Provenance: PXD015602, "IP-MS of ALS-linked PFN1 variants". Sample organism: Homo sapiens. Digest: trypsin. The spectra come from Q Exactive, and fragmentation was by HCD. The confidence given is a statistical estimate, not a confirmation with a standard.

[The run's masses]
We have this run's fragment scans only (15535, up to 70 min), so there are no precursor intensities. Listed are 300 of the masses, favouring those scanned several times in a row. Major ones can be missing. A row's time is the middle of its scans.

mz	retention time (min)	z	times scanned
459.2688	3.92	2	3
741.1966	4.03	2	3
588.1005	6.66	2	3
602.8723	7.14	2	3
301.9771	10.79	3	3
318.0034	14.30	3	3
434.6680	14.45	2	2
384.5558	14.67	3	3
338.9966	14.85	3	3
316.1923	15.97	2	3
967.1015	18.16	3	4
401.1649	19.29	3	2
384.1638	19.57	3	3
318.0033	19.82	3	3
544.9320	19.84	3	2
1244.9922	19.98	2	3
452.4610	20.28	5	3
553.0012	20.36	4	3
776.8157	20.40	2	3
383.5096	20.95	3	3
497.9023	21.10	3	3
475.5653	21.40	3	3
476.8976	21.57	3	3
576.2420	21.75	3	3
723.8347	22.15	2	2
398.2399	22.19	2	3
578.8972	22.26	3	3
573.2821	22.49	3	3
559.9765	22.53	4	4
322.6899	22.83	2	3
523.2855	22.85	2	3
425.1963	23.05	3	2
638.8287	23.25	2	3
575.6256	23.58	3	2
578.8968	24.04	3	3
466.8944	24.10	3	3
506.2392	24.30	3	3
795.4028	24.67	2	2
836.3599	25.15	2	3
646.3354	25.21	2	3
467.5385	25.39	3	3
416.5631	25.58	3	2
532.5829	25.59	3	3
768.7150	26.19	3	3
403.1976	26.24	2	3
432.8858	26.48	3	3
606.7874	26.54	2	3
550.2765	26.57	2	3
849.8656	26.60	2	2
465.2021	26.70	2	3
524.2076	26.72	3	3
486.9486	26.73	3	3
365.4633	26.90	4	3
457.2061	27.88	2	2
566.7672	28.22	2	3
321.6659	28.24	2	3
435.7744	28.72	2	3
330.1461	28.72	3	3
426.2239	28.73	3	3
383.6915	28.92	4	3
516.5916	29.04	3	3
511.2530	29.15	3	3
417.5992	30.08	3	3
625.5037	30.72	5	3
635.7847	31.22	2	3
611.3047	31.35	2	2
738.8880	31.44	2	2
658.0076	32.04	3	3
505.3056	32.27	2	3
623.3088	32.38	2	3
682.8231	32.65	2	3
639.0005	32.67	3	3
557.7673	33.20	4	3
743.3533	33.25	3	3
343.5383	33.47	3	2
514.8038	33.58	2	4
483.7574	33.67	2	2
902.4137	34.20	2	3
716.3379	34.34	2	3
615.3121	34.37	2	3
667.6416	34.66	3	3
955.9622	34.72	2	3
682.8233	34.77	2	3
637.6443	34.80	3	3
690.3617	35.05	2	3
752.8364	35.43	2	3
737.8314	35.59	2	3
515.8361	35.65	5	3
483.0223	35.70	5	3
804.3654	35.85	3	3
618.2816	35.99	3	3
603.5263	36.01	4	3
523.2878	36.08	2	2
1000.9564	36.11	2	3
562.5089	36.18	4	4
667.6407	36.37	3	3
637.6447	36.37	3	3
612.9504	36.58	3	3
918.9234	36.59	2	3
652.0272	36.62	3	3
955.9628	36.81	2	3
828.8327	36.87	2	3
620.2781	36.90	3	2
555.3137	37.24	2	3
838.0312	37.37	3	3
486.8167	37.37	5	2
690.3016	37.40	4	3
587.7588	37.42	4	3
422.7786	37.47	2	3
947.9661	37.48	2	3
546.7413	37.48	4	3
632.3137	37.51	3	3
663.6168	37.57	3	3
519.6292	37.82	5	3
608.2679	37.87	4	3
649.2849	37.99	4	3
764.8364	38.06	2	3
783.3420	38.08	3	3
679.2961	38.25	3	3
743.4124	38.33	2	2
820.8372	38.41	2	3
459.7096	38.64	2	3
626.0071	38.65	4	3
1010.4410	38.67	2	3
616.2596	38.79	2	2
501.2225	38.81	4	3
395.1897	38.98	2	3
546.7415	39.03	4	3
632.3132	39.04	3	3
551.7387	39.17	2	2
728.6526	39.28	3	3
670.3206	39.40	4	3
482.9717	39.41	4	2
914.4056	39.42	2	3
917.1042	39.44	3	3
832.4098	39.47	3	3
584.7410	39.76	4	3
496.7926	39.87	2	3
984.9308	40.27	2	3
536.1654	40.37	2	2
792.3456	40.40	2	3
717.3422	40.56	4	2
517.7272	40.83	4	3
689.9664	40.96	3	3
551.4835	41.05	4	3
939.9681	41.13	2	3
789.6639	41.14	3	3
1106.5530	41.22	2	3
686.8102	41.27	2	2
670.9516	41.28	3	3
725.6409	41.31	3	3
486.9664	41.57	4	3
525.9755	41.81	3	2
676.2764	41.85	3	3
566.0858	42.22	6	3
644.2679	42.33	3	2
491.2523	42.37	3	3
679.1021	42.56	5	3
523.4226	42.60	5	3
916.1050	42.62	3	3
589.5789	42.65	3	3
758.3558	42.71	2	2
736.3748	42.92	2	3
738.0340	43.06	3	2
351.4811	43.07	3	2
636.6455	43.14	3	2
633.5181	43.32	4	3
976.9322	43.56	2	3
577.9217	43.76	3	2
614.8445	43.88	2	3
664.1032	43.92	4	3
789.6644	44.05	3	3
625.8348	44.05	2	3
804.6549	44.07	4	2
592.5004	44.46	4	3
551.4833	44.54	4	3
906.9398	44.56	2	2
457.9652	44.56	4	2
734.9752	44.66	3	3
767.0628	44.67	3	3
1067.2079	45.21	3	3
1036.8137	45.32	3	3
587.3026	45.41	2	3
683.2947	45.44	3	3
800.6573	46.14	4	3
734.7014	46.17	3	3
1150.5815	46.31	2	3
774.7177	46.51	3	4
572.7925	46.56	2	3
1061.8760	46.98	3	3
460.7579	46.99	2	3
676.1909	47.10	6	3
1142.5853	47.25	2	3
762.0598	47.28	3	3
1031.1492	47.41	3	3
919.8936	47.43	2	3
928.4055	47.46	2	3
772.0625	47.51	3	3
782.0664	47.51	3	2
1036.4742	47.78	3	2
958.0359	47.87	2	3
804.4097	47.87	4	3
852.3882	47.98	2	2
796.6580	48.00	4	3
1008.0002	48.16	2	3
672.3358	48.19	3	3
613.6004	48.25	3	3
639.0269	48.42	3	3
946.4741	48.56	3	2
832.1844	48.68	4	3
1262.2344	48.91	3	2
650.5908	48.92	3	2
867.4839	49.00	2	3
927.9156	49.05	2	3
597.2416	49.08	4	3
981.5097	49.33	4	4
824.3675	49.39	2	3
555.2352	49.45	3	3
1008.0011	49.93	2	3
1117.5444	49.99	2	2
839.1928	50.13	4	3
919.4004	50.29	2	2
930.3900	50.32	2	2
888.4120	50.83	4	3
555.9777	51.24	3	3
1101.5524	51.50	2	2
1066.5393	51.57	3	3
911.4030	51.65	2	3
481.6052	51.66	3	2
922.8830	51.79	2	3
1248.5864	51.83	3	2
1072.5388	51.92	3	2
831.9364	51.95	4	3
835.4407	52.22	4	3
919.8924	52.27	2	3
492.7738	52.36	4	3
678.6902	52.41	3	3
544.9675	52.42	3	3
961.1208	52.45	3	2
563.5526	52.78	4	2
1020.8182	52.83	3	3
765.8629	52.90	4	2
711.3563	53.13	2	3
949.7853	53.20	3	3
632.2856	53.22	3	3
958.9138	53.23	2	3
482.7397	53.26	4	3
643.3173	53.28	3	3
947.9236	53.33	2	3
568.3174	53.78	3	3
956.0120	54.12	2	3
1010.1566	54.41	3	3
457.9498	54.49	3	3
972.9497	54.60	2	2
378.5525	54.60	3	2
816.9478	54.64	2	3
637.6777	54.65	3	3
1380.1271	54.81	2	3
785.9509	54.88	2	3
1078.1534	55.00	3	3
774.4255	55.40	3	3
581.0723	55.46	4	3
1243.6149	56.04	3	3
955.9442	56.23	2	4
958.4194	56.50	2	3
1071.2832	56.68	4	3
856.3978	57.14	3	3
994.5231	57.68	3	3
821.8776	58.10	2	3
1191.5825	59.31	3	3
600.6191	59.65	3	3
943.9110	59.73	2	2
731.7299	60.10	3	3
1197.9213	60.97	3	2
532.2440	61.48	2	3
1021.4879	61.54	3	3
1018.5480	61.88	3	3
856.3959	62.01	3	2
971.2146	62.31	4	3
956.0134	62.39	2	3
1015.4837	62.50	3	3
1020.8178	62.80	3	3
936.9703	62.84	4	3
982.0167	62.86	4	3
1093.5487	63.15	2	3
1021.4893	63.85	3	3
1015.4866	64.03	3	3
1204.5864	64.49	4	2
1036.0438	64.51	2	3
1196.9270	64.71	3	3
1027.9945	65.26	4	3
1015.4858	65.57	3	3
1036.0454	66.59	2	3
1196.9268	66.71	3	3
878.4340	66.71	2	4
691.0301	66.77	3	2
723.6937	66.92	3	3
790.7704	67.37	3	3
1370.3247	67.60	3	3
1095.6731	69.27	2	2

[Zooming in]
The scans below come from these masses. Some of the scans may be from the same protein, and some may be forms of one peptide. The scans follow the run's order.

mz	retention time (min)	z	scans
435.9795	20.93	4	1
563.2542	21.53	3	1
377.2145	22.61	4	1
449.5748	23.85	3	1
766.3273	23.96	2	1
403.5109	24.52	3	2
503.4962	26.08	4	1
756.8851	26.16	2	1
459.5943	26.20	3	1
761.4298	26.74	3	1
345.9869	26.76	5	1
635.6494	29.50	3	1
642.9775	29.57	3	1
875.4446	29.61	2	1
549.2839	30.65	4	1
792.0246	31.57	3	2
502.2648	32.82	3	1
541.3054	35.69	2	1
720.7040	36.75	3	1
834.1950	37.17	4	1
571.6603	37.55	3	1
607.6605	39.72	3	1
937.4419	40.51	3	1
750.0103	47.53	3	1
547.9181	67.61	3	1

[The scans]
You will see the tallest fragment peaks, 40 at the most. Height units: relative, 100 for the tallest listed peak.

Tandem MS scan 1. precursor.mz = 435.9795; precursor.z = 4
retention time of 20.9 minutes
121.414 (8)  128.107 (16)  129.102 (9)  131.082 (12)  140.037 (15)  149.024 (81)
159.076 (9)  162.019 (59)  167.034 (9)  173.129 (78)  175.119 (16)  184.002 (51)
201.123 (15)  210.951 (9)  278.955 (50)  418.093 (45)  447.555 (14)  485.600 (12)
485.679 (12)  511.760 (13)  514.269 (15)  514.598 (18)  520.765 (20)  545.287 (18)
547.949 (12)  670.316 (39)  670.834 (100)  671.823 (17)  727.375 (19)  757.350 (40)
Peptide matches:
#1 VTSLGKDW[Oxidation]HRPC[Carbamidomethyl]LR (0.65)
#2 VTSLGKDWH[Oxidation]RPC[Carbamidomethyl]LR (0.05)
From: Cysteine-rich protein 2 (CRIP2, P52943), if the peptide is right
Peak identities, taking the likeliest candidate: 670.834 y_10^2, 173.129 a_2, 520.765 b_9^2, 727.375 y_11^2, 545.287 y_4, 175.119 y_1, 201.123 b_2, 514.269 y_12^3, 447.555 y_10^3, 511.760 b_9-H2O^2, 547.949 y_13^3

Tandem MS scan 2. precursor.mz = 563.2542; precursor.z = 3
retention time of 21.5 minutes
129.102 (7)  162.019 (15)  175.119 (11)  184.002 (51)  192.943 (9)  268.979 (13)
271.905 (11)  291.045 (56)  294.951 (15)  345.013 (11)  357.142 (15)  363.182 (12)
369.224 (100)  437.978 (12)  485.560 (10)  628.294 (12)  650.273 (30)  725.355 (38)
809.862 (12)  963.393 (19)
Peptide matches:
#1 RFC[Carbamidomethyl]EGPSEPSGDPPR (0.90)
From: Ankyrin repeat domain-containing protein SOWAHC (SOWAHC, Q53LP3)
Peak identities: 369.224 y_3, 725.355 y_7, 650.273 b_5, 963.393 b_8, 357.142 int(PSGD), 363.182 y_7^2, 628.294 y_6, 175.119 y_1

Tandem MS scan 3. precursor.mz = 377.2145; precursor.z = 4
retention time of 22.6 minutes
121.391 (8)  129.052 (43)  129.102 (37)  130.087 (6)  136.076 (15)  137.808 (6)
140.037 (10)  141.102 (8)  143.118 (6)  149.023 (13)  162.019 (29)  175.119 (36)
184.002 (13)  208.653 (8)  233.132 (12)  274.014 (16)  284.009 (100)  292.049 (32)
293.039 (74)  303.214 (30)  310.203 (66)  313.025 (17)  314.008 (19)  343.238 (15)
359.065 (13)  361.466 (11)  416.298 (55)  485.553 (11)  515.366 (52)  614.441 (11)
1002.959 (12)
Peptide matches:
#1 M[Oxidation]LTTDDKAVVLKR (0.99)
From: FAD-dependent oxidoreductase domain-containing protein 1 (FOXRED1, Q96CU9)
Peak identities: 310.203 y_8^3, 416.298 y_3, 515.366 y_4, 175.119 y_1, 303.214 y_2, 343.238 y_6^2, 233.132 a_2, 614.441 y_5, 208.653 y_3^2

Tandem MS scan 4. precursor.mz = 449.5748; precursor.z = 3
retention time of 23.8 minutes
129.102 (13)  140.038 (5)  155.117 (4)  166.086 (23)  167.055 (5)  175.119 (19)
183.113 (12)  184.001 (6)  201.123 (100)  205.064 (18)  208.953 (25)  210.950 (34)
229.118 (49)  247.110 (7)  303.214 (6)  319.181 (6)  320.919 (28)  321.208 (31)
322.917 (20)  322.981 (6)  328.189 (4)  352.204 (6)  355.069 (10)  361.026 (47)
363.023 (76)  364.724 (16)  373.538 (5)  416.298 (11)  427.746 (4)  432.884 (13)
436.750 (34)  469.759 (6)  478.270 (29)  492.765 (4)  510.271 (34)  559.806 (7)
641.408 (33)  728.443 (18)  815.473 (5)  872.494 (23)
Peptide matches:
#1 DLVM[Oxidation]GSSPQLKR (0.99)
From: Ankyrin repeat domain-containing protein SOWAHC (SOWAHC, Q53LP3)
Peak identities: 201.123 a_2, 229.118 b_2, 436.750 y_8^2, 510.271 y_9^2, 641.408 y_5, 321.208 y_5^2, 478.270 y_9-CH4SO^2, 872.494 y_8, 175.119 y_1, 728.443 y_6, 205.064 int(M[Oxidation]G), 364.724 y_6^2, 416.298 y_3, 247.110 int(VM[Oxidation]), 559.806 y_10^2, 303.214 y_2, 815.473 y_7, 373.538 y_10^3, 427.746 y_8-H2O^2, 328.189 b_3

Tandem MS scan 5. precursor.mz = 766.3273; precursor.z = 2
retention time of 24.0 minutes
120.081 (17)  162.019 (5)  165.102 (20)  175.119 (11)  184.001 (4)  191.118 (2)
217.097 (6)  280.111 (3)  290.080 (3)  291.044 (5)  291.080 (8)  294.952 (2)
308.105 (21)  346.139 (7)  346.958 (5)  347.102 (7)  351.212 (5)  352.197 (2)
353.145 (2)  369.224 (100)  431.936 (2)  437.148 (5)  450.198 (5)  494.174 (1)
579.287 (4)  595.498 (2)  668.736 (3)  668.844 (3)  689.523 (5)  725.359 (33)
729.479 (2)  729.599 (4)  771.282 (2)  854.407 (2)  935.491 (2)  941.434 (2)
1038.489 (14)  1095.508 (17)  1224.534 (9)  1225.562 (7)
Compared with scan 2, this peptide measures about 156.10 Da lighter. Shared peaks include that scan's y_1, y_3 and y_7. Moved by the same mass: that scan's b_5 to 494.174 (b_4 here).
Peptide matches:
#1 FC[Carbamidomethyl]EGPSEPSGDPPR (0.99)
From: Ankyrin repeat domain-containing protein SOWAHC (SOWAHC, Q53LP3)
Peak identities: 369.224 y_3, 725.359 y_7, 308.105 b_2, 1095.508 y_11, 120.081 imm. F, 1038.489 y_10, 175.119 y_1, 1224.534 y_12, 347.102 int(C[Carbamidomethyl]EG), 351.212 y_3-H2O, 437.148 b_3, 290.080 int(C[Carbamidomethyl]E), 280.111 a_2, 854.407 y_8, 941.434 y_9, 352.197 y_3-NH3, 494.174 b_4

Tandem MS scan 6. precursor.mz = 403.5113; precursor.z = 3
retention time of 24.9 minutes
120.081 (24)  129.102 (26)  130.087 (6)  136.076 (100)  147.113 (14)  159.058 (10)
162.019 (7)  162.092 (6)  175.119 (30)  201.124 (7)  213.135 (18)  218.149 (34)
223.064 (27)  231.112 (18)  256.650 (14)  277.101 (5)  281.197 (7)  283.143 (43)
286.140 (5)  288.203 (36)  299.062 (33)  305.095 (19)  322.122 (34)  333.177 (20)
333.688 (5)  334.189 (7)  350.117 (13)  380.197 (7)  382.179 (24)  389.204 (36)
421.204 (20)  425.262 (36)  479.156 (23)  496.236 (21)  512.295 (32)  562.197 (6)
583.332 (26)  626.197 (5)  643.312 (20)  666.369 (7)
Peptide matches:
#1 [Delta:H(2)C(2)]-C[Carbamidomethyl]YEM[Oxidation]ASHLR (0.90)
From: Profilin-1 (PFN1, P07737)
Peak identities: 136.076 imm. Y, 425.262 y_3, 288.203 y_2, 322.122 a_2, 512.295 y_4, 175.119 y_1, 583.332 y_5, 382.179 precursor-CH4SO^3, 479.156 b_3, 421.204 y_7-H2O^2, 213.135 y_3^2, 256.650 y_4^2, 350.117 b_2, 159.058 a_1, 666.369 y_6-CH4SO, 562.197 b_4-CH4SO, 626.197 b_4

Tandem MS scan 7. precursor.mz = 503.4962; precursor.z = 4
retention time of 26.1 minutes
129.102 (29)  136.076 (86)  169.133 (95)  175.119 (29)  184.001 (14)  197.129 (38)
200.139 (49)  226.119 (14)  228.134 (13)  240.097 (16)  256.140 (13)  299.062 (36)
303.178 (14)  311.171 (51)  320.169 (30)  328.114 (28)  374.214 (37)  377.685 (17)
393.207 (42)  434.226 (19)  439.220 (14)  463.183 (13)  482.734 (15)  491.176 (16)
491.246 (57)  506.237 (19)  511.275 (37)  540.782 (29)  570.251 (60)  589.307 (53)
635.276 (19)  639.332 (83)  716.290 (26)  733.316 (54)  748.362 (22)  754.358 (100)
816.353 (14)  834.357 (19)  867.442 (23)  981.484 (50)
Peptide matches:
#1 KNPDDYTPVNIDGAHAQR (0.99)
From: Deubiquitinating protein VCPIP1 (VCPIP1, Q96JH7)
Peak identities: 754.358 y_7, 169.133 int(PV-CO), 136.076 imm. Y, 639.332 y_6, 570.251 b_5, 491.246 y_9^2, 733.316 b_6, 589.307 y_11^2, 311.171 int(PVN), 981.484 y_9, 200.139 int(NI-CO), 393.207 y_11^3, 197.129 int(PV), 511.275 y_4, 374.214 y_3, 320.169 y_6^2, 175.119 y_1, 540.782 y_10^2, 328.114 int(PDD), 716.290 b_6-NH3, 867.442 y_8, 434.226 y_8^2, 834.357 b_7, 377.685 y_7^2, 491.176 int(PDDY), 482.734 y_9-NH3^2, 303.178 y_2, 226.119 b_2-NH3, 816.353 b_7-H2O, 228.134 int(NI), 256.140 y_4^2

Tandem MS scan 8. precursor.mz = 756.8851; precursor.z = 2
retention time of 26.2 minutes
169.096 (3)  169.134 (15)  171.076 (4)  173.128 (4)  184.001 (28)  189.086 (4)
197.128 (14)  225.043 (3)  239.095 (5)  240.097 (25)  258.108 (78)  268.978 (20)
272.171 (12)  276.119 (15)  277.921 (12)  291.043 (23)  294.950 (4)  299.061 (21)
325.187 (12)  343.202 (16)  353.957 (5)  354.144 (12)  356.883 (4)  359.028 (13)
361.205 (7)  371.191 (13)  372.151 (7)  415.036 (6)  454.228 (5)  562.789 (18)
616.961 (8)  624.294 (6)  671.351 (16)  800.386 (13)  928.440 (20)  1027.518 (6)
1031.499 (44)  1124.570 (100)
Peptide matches:
#1 TSSIPVQEAQEAPR (0.99)
From: Uncharacterized protein C6orf132 (C6orf132, Q5T0Z8)
Peak identities: 1124.570 y_10, 258.108 b_3-H2O, 928.440 y_8, 562.789 y_10^2, 671.351 y_6, 343.202 y_3, 276.119 b_3, 169.134 int(PV-CO), 197.128 int(PV), 371.191 b_4-H2O, 800.386 y_7, 325.187 int(PVQ), 272.171 y_2, 1027.518 y_9, 454.228 int(PVQE), 189.086 b_2, 171.076 b_2-H2O, 169.096 int(AP)

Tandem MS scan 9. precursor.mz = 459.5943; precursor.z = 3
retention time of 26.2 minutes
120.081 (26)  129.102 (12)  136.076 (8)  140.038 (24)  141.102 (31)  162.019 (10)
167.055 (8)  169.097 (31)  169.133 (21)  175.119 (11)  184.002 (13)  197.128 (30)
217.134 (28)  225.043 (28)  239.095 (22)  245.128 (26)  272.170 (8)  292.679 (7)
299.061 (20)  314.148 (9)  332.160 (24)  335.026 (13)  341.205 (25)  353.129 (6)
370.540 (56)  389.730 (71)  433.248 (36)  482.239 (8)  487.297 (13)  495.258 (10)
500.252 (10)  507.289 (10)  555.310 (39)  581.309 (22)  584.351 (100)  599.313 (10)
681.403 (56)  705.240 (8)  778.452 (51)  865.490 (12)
Peptide matches:
#1 VPAPFSPPPSKPR (0.99)
From: NHS-like protein 3 (NHSL3, Q9P206)
Peak identities: 584.351 y_5, 389.730 y_7^2, 681.403 y_6, 370.540 y_10^3, 778.452 y_7, 555.310 y_10^2, 433.248 y_8^2, 169.097 int(PA), 141.102 int(PA-CO), 197.128 b_2, 217.134 int(PF-CO), 245.128 int(PF), 120.081 imm. F, 341.205 y_6^2, 332.160 int(PFS), 581.309 b_6-H2O, 169.133 a_2, 487.297 y_4, 865.490 y_8, 175.119 y_1, 599.313 b_6, 507.289 int(PPPSK), 500.252 int(PAPFS), 314.148 int(PFS-H2O), 272.170 y_2, 292.679 y_5^2

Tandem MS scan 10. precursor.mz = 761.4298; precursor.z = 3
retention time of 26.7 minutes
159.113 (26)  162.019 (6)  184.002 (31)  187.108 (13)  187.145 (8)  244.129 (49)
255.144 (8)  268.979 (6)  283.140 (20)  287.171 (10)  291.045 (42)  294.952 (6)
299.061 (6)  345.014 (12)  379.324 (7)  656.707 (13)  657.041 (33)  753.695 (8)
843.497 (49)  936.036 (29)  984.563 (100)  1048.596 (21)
Peptide matches:
#1 SVGAPGGAPTPALGPSAPQKPLRR (0.60)
From: NHS-like protein 3 (NHSL3, Q9P206), if the peptide is right
Peak identities: 984.563 y_20^2, 843.497 y_16^2, 244.129 b_3, 936.036 y_19^2, 159.113 a_2, 1048.596 y_22^2, 283.140 int(GAPG), 187.108 b_2

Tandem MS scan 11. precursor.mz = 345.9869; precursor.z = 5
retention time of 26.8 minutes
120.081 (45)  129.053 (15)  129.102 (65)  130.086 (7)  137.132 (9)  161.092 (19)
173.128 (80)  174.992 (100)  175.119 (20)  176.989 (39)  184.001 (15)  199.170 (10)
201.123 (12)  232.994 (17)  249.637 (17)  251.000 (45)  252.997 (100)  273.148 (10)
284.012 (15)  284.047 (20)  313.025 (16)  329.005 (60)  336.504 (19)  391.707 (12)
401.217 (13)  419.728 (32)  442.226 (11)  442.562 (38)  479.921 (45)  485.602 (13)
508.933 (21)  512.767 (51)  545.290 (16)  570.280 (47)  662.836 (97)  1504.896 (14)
Peptide matches:
#1 VTSLGKDWHRPC[Carbamidomethyl]LR with an M+1 precursor (0.99)
From: Cysteine-rich protein 2 (CRIP2, P52943)
Peak identities: 662.836 y_10^2, 173.128 a_2, 512.767 b_9^2, 570.280 y_8^2, 479.921 y_11^3, 442.562 y_10^3 isotope, 419.728 y_6^2, 508.933 y_12^3, 175.119 y_1, 545.290 y_4, 201.123 b_2, 442.226 y_10^3, 273.148 y_4^2

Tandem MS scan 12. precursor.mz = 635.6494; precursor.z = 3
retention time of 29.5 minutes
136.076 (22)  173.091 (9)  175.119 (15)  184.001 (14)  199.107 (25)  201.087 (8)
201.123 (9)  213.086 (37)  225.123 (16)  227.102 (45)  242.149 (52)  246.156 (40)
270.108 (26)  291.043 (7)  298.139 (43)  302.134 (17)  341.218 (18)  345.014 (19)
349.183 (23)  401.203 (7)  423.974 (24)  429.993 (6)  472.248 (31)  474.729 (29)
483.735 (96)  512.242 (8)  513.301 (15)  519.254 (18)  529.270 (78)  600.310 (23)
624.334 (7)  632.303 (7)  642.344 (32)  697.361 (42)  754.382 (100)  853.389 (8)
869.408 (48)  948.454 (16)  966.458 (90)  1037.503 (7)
Peptide matches:
#1 IQVTAEPEAPDGPAGPEAR (0.99)
From: Ankyrin repeat domain-containing protein SOWAHC (SOWAHC, Q53LP3)
Peak identities: 754.382 y_8, 483.735 y_10^2, 966.458 y_10, 529.270 y_5, 242.149 b_2, 869.408 y_9, 227.102 int(EP), 298.139 int(AEP), 697.361 y_7, 246.156 y_2, 213.086 int(PD), 642.344 b_6, 472.248 y_4, 474.729 y_10-H2O^2, 270.108 int(PDG), 199.107 int(EP-CO), 349.183 y_7^2, 600.310 y_6, 341.218 b_3, 519.254 y_11^2, 302.134 int(TAE), 225.123 b_2-NH3, 948.454 y_10-H2O, 175.119 y_1, 513.301 b_5, 201.123 int(VT), 173.091 int(TA), 201.087 int(AE), 512.242 y_5-NH3, 1037.503 y_11, 632.303 y_13^2, 624.334 b_6-H2O, 401.203 int(VTAE)

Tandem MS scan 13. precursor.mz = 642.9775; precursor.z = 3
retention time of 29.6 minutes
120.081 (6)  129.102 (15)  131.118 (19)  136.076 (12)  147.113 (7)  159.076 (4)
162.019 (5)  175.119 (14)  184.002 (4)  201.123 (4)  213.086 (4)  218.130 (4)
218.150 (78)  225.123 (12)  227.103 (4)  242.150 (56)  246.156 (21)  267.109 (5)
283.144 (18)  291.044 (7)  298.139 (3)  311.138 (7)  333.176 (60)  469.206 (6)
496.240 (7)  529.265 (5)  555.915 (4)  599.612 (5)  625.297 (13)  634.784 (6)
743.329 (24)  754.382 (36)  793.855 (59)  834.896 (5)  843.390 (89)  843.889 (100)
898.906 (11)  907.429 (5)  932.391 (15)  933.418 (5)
Peptide matches:
#1 IQVTAEPEAPDGPAGPEAR plus a sodium ion in place of a proton (+21.982 Da), site not determined (0.40)
From: Ankyrin repeat domain-containing protein SOWAHC (SOWAHC, Q53LP3), if the peptide is right
Peak identities: 843.889 y_17^2 isotope, 843.390 y_17^2, 793.855 y_16^2, 242.150 b_2, 754.382 y_8, 743.329 y_15^2, 246.156 y_2, 175.119 y_1, 225.123 b_2-NH3, 898.906 y_18-NH3^2, 213.086 int(PD), 201.123 int(VT), 227.103 int(PE), 298.139 int(PEA)

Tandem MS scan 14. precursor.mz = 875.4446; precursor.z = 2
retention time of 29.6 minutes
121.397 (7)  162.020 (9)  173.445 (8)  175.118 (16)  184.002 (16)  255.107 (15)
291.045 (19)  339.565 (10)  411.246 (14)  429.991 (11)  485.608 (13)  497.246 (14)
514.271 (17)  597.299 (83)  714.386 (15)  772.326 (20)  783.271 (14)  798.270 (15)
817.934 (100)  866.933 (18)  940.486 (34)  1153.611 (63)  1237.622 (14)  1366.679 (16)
Peptide matches:
#1 DRLPDAAAPESLPGQGR (0.90)
From: Ankyrin repeat domain-containing protein SOWAHC (SOWAHC, Q53LP3)
Peak identities: 817.934 y_16^2, 597.299 b_5, 1153.611 y_12, 940.486 y_9, 866.933 precursor-NH3^2, 514.271 y_5, 175.118 y_1, 255.107 b_2-NH3, 714.386 y_7, 497.246 y_5-NH3

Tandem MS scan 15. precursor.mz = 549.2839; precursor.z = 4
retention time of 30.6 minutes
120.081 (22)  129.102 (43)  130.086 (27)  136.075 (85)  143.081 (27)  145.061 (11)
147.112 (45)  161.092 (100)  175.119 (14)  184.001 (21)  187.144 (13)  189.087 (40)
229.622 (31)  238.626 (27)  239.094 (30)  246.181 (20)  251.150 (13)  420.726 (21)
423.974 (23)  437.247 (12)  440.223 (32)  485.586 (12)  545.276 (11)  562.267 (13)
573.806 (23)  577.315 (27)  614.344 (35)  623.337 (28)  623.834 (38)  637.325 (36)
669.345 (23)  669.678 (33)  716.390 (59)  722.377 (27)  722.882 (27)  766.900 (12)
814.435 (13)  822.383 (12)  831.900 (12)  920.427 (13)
Peptide matches:
#1 TSGGYTALHLAAM[Oxidation]HGHVEVVK (0.90)
From: Ankyrin repeat domain-containing protein SOWAHC (SOWAHC, Q53LP3)
Peak identities: 161.092 a_2, 136.075 imm. Y, 147.112 y_1, 129.102 y_1-H2O, 189.087 b_2, 669.678 y_19^3 isotope, 722.882 y_13^2 isotope, 130.086 y_1-NH3, 722.377 y_13^2, 669.345 y_19^3, 246.181 y_2, 814.435 y_15^2

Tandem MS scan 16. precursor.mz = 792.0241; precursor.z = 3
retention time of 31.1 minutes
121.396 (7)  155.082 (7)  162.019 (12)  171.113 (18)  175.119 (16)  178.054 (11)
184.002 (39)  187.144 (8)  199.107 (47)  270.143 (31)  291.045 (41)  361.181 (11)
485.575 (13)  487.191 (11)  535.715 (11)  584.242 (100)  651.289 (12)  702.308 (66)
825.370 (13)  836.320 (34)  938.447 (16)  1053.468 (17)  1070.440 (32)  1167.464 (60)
Peptide matches:
#1 TPAPGPSEDLELPPHGC[Carbamidomethyl]EEADR (0.90)
From: Ankyrin repeat domain-containing protein SOWAHC (SOWAHC, Q53LP3)
Peak identities: 584.242 y_10^2, 702.308 y_19^3, 1167.464 y_10, 199.107 b_2, 836.320 y_7, 1070.440 y_9, 270.143 b_3, 171.113 a_2, 175.119 y_1, 535.715 y_9^2, 487.191 y_8^2, 361.181 y_3, 155.082 int(PG)

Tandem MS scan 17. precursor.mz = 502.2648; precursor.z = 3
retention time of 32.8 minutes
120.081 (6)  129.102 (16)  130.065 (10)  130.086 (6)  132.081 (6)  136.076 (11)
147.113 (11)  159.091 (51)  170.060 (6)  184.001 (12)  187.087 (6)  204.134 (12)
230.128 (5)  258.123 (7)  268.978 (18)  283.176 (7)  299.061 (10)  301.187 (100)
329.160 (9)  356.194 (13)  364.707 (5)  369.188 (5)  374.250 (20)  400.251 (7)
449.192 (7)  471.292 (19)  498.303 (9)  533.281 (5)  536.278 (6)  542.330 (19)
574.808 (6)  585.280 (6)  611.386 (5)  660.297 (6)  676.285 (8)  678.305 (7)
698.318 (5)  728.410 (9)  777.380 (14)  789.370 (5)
Peptide matches:
#1 YKDSPSVWAAVPGK (0.99)
From: Profilin-1 (PFN1, P07737)
Peak identities: 301.187 y_3, 159.091 imm. W, 542.330 y_6, 471.292 y_5, 129.102 y_1-H2O, 777.380 b_7, 356.194 y_7-NH3^2, 204.134 y_2, 136.076 imm. Y, 147.113 y_1, 728.410 y_7, 329.160 int(WAA), 678.305 b_6, 258.123 int(WA), 400.251 y_4, 283.176 y_3-H2O, 660.297 b_6-H2O, 130.086 y_1-NH3, 364.707 y_7^2, 230.128 int(WA-CO)

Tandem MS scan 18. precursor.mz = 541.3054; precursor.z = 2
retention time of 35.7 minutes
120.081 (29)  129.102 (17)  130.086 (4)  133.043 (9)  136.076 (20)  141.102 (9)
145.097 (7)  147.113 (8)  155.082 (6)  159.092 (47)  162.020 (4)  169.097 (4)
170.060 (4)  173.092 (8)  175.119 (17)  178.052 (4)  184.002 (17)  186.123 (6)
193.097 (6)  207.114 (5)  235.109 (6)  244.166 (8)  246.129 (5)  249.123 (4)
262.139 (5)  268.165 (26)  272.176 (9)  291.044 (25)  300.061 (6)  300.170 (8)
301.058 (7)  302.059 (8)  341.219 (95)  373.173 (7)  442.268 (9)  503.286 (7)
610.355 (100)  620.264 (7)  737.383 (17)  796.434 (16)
Peptide matches:
#1 ATLWPATPPK (0.99)
From: Uncharacterized protein C6orf132 (C6orf132, Q5T0Z8)
Peak identities: 610.355 y_6, 341.219 y_3, 159.092 imm. W, 268.165 b_3-H2O, 129.102 y_1-H2O, 796.434 y_7, 442.268 y_4, 272.176 int(LW-CO), 141.102 int(PA-CO), 244.166 y_2, 173.092 b_2, 300.170 int(LW), 147.113 y_1, 145.097 a_2, 155.082 b_2-H2O, 169.097 int(PA), 130.086 y_1-NH3

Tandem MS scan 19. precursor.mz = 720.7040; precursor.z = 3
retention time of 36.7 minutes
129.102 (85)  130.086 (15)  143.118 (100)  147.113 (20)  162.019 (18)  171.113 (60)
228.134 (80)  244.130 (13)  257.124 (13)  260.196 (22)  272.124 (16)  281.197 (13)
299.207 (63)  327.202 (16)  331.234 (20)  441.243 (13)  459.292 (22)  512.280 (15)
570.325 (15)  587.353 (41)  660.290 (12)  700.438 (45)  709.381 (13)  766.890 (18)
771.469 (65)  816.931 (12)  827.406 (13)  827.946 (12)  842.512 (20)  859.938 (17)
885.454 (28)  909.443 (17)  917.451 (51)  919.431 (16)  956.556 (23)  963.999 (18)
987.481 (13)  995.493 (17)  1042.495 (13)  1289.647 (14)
Peptide matches:
#1 GLGVDSVDKDAM[Oxidation]NAAIQQAIK (0.99)
From: Cytoplasmic 60S subunit biogenesis factor ZNF622 (ZNF622, Q969S3)
Peak identities: 143.118 a_2, 129.102 y_1-H2O, 228.134 b_3, 771.469 y_7, 299.207 a_4, 171.113 b_2, 917.451 y_17^2, 700.438 y_6, 587.353 y_5, 885.454 y_17-CH4SO^2, 956.556 y_9, 459.292 y_4, 260.196 y_2, 147.113 y_1, 842.512 y_8, 331.234 y_3, 766.890 y_14^2, 995.493 y_19^2, 859.938 y_16^2, 327.202 b_4, 272.124 int(GVD), 570.325 y_5-NH3, 130.086 y_1-NH3, 1289.647 y_12, 709.381 y_13^2, 257.124 int(QQ), 244.130 int(DK), 441.243 int(AIQQ), 827.946 y_16-CH4SO^2

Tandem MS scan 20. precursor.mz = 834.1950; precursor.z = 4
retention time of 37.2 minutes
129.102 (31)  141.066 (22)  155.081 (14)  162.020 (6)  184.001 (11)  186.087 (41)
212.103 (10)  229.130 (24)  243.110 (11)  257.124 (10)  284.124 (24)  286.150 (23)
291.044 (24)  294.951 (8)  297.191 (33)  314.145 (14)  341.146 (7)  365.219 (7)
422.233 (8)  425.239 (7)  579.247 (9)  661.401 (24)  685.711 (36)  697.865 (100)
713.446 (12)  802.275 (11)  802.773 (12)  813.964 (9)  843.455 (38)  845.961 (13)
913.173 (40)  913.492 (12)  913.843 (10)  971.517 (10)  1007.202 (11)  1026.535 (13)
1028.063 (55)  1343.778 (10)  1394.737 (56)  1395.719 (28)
Peptide matches:
#1 GGAAGPGEPVEVKEPPGLPAKPPASAQPTDELLR with an M+1 precursor (0.60)
From: Uncharacterized protein C6orf132 (C6orf132, Q5T0Z8), if the peptide is right
Peak identities: 697.865 y_13^2, 1394.737 y_13, 1028.063 y_20^2, 186.087 b_3, 843.455 y_7, 685.711 y_20^3, 297.191 int(PAK), 284.124 int(PGE), 229.130 a_4, 286.150 a_5, 155.081 int(GP), 314.145 b_5, 845.961 y_16^2, 1007.202 y_29^3, 257.124 b_4, 971.517 y_8, 212.103 int(GPG), 579.247 b_8-H2O, 422.233 y_7^2, 341.146 int(GPGE), 425.239 int(PVEV), 365.219 int(PPGL)

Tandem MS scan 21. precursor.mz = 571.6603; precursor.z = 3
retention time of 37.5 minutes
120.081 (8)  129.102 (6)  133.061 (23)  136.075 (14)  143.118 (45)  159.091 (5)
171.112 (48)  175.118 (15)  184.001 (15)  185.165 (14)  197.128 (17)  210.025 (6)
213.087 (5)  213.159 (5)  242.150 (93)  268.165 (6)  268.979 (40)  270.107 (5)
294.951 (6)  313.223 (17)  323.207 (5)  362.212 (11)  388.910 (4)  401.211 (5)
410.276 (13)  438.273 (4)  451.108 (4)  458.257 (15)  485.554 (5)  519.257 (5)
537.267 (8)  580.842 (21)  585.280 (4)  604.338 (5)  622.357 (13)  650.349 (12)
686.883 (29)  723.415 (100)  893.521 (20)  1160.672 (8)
Peptide matches:
#1 GLAVPDGPLGLPPKPER (0.99)
From: NHS-like protein 3 (NHSL3, Q9P206)
Peak identities: 723.415 y_6, 242.150 b_3, 171.112 b_2, 143.118 a_2, 686.883 y_13^2, 580.842 y_11^2, 893.521 y_8, 197.128 int(VP), 175.118 y_1, 410.276 a_5, 362.212 y_6^2, 537.267 int(PDGPLG), 1160.672 y_11, 268.165 int(AVP), 401.211 y_3, 323.207 b_4-H2O, 270.107 int(PDG), 213.087 int(PD), 438.273 b_5

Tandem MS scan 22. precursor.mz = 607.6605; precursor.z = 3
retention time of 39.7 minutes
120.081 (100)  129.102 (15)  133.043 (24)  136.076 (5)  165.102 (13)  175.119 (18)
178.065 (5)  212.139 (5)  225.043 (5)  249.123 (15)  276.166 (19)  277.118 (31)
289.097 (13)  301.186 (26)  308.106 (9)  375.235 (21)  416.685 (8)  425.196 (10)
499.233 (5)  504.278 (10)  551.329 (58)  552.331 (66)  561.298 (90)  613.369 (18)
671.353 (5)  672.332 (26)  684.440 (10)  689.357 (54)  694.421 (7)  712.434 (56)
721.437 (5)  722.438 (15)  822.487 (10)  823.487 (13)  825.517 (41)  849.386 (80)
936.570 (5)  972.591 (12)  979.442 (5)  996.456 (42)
Peptide matches:
#1 KVQSLGVLFC[Carbamidomethyl]QGEVTR (0.99)
From: FAD-dependent oxidoreductase domain-containing protein 1 (FOXRED1, Q96CU9)
Peak identities: 120.081 imm. F, 561.298 y_5, 849.386 y_7, 712.434 b_7, 689.357 y_6, 996.456 y_8, 825.517 b_8, 672.332 y_6-NH3, 133.043 imm. C(cam), 375.235 y_3, 276.166 y_2, 613.369 b_6, 175.119 y_1, 289.097 int(C[Carbamidomethyl]Q), 972.591 b_9, 504.278 y_4, 684.440 a_7, 425.196 y_7^2, 308.106 int(FC[Carbamidomethyl]), 416.685 y_7-NH3^2, 694.421 b_7-H2O

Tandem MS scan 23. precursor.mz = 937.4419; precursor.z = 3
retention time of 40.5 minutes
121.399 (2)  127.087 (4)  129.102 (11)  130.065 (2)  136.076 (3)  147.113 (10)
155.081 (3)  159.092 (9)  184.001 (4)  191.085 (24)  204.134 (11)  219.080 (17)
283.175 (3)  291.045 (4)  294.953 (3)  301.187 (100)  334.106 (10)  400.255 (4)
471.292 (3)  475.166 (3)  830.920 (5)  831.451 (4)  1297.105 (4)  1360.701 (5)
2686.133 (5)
Relative to scan 17, this peptide measures about 1305.53 Da heavier. The peaks in common include that scan's y_1, y_2, y_3, y_4 and y_5.
Peptide matches:
#1 M[Oxidation]ADGTC[Carbamidomethyl]QDAAIVGYKDSPSVWAAVPGK (0.90)
From: Profilin-1 (PFN1, P07737)
Peak identities: 301.187 y_3, 191.085 a_2, 219.080 b_2, 129.102 y_1-H2O, 204.134 y_2, 334.106 b_3, 147.113 y_1, 159.092 imm. W, 400.255 y_4, 471.292 y_5, 283.175 y_3-H2O, 155.081 b_2-CH4SO, 136.076 imm. Y

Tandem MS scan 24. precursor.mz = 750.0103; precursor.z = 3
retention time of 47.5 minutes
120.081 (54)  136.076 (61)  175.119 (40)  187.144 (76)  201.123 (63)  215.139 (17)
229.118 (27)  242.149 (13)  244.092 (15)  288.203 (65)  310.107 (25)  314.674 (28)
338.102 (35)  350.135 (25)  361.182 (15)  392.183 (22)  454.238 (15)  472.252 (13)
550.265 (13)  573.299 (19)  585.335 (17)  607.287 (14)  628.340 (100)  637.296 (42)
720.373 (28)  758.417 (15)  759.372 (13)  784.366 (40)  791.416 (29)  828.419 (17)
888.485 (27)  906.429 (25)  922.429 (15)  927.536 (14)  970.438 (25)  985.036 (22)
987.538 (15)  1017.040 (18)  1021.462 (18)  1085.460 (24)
Peptide matches:
#1 C[Trioxidation]SVIRDSLLQDGEFSM[Oxidation]DLR (0.85)
From: Profilin-1 (PFN1, P07737)
Peak identities: 288.203 y_2, 120.081 imm. F, 637.296 y_5, 175.119 y_1, 784.366 y_6, 338.102 b_3, 906.429 y_8-CH4SO, 310.107 a_3, 970.438 y_8, 1085.460 y_9, 573.299 y_5-CH4SO, 1021.462 y_9-CH4SO, 922.429 b_8, 607.287 b_5, 472.252 int(IRDS), 550.265 y_4

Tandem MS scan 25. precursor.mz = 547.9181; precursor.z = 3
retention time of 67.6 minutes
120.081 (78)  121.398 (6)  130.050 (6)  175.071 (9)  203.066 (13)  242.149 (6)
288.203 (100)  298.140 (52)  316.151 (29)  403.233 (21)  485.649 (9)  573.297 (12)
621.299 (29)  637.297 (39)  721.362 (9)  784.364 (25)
Against scan 24, this peptide measures about 606.28 Da lighter. The peaks in common include scan 24's y_2, y_5 and y_6. Moved by the same mass: scan 24's b_8 to 316.151 (b_3 here).
Peptide matches:
#1 DSLLQDGEFSM[Oxidation]DLR (0.90)
From: Profilin-1 (PFN1, P07737)
Peak identities: 288.203 y_2, 120.081 imm. F, 298.140 b_3-H2O, 637.297 y_5, 316.151 b_3, 784.364 y_6, 403.233 y_3, 203.066 b_2, 573.297 y_5-CH4SO, 175.071 a_2, 242.149 int(LQ)

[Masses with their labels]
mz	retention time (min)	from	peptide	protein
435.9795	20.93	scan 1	VTSLGKDW[Oxidation]HRPC[Carbamidomethyl]LR (uncertain)	CRIP2, if the peptide is right
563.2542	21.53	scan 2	RFC[Carbamidomethyl]EGPSEPSGDPPR	SOWAHC
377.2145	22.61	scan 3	M[Oxidation]LTTDDKAVVLKR	FOXRED1
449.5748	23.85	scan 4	DLVM[Oxidation]GSSPQLKR	SOWAHC
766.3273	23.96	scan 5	FC[Carbamidomethyl]EGPSEPSGDPPR	SOWAHC
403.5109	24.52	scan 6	[Delta:H(2)C(2)]-C[Carbamidomethyl]YEM[Oxidation]ASHLR	PFN1
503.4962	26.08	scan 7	KNPDDYTPVNIDGAHAQR	VCPIP1
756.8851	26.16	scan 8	TSSIPVQEAQEAPR	C6orf132
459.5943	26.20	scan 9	VPAPFSPPPSKPR	NHSL3
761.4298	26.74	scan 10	SVGAPGGAPTPALGPSAPQKPLRR (uncertain)	NHSL3, if the peptide is right
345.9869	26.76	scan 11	VTSLGKDWHRPC[Carbamidomethyl]LR with an M+1 precursor	CRIP2
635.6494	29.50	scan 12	IQVTAEPEAPDGPAGPEAR	SOWAHC
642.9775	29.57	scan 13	IQVTAEPEAPDGPAGPEAR with a sodium ion in place of a proton (+21.982 Da); the site is not settled (only a guess)	SOWAHC, if the peptide is right
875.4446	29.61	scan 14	DRLPDAAAPESLPGQGR	SOWAHC
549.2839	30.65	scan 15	TSGGYTALHLAAM[Oxidation]HGHVEVVK	SOWAHC
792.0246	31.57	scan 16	TPAPGPSEDLELPPHGC[Carbamidomethyl]EEADR	SOWAHC
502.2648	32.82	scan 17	YKDSPSVWAAVPGK	PFN1
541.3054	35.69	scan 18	ATLWPATPPK	C6orf132
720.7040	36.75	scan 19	GLGVDSVDKDAM[Oxidation]NAAIQQAIK	ZNF622
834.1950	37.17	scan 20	GGAAGPGEPVEVKEPPGLPAKPPASAQPTDELLR with an M+1 precursor (uncertain)	C6orf132, if the peptide is right
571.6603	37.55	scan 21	GLAVPDGPLGLPPKPER	NHSL3
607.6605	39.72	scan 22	KVQSLGVLFC[Carbamidomethyl]QGEVTR	FOXRED1
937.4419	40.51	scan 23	M[Oxidation]ADGTC[Carbamidomethyl]QDAAIVGYKDSPSVWAAVPGK	PFN1
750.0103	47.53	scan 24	C[Trioxidation]SVIRDSLLQDGEFSM[Oxidation]DLR	PFN1
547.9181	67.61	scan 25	DSLLQDGEFSM[Oxidation]DLR	PFN1

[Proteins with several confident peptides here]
- Scans 2, 4, 5, 12, 14, 15 and 16: 7 peptides of Ankyrin repeat domain-containing protein SOWAHC (SOWAHC, Q53LP3). These scans cover residues 82-132, 167-188, 207-218 and 338-358 of its 525 residues. Scan 13 may belong here too.
- Scans 3 and 22: 2 peptides of FAD-dependent oxidoreductase domain-containing protein 1 (FOXRED1, Q96CU9). These scans cover residues 230-245 and 253-265 of its 486 residues.
- Scans 6, 17, 23, 24 and 25: 5 peptides of Profilin-1 (PFN1, P07737). These scans cover residues 12-38, 71-89 and 128-136 of its 140 residues.
- Scans 8 and 18: 2 peptides of Uncharacterized protein C6orf132 (C6orf132, Q5T0Z8). These scans cover residues 312-325 and 655-664 of its 1188 residues. Scan 20 may belong here too.
- Scans 9 and 21: 2 peptides of NHS-like protein 3 (NHSL3, Q9P206). These scans cover residues 452-468 and 607-619 of its 1035 residues. Scan 10 may belong here too.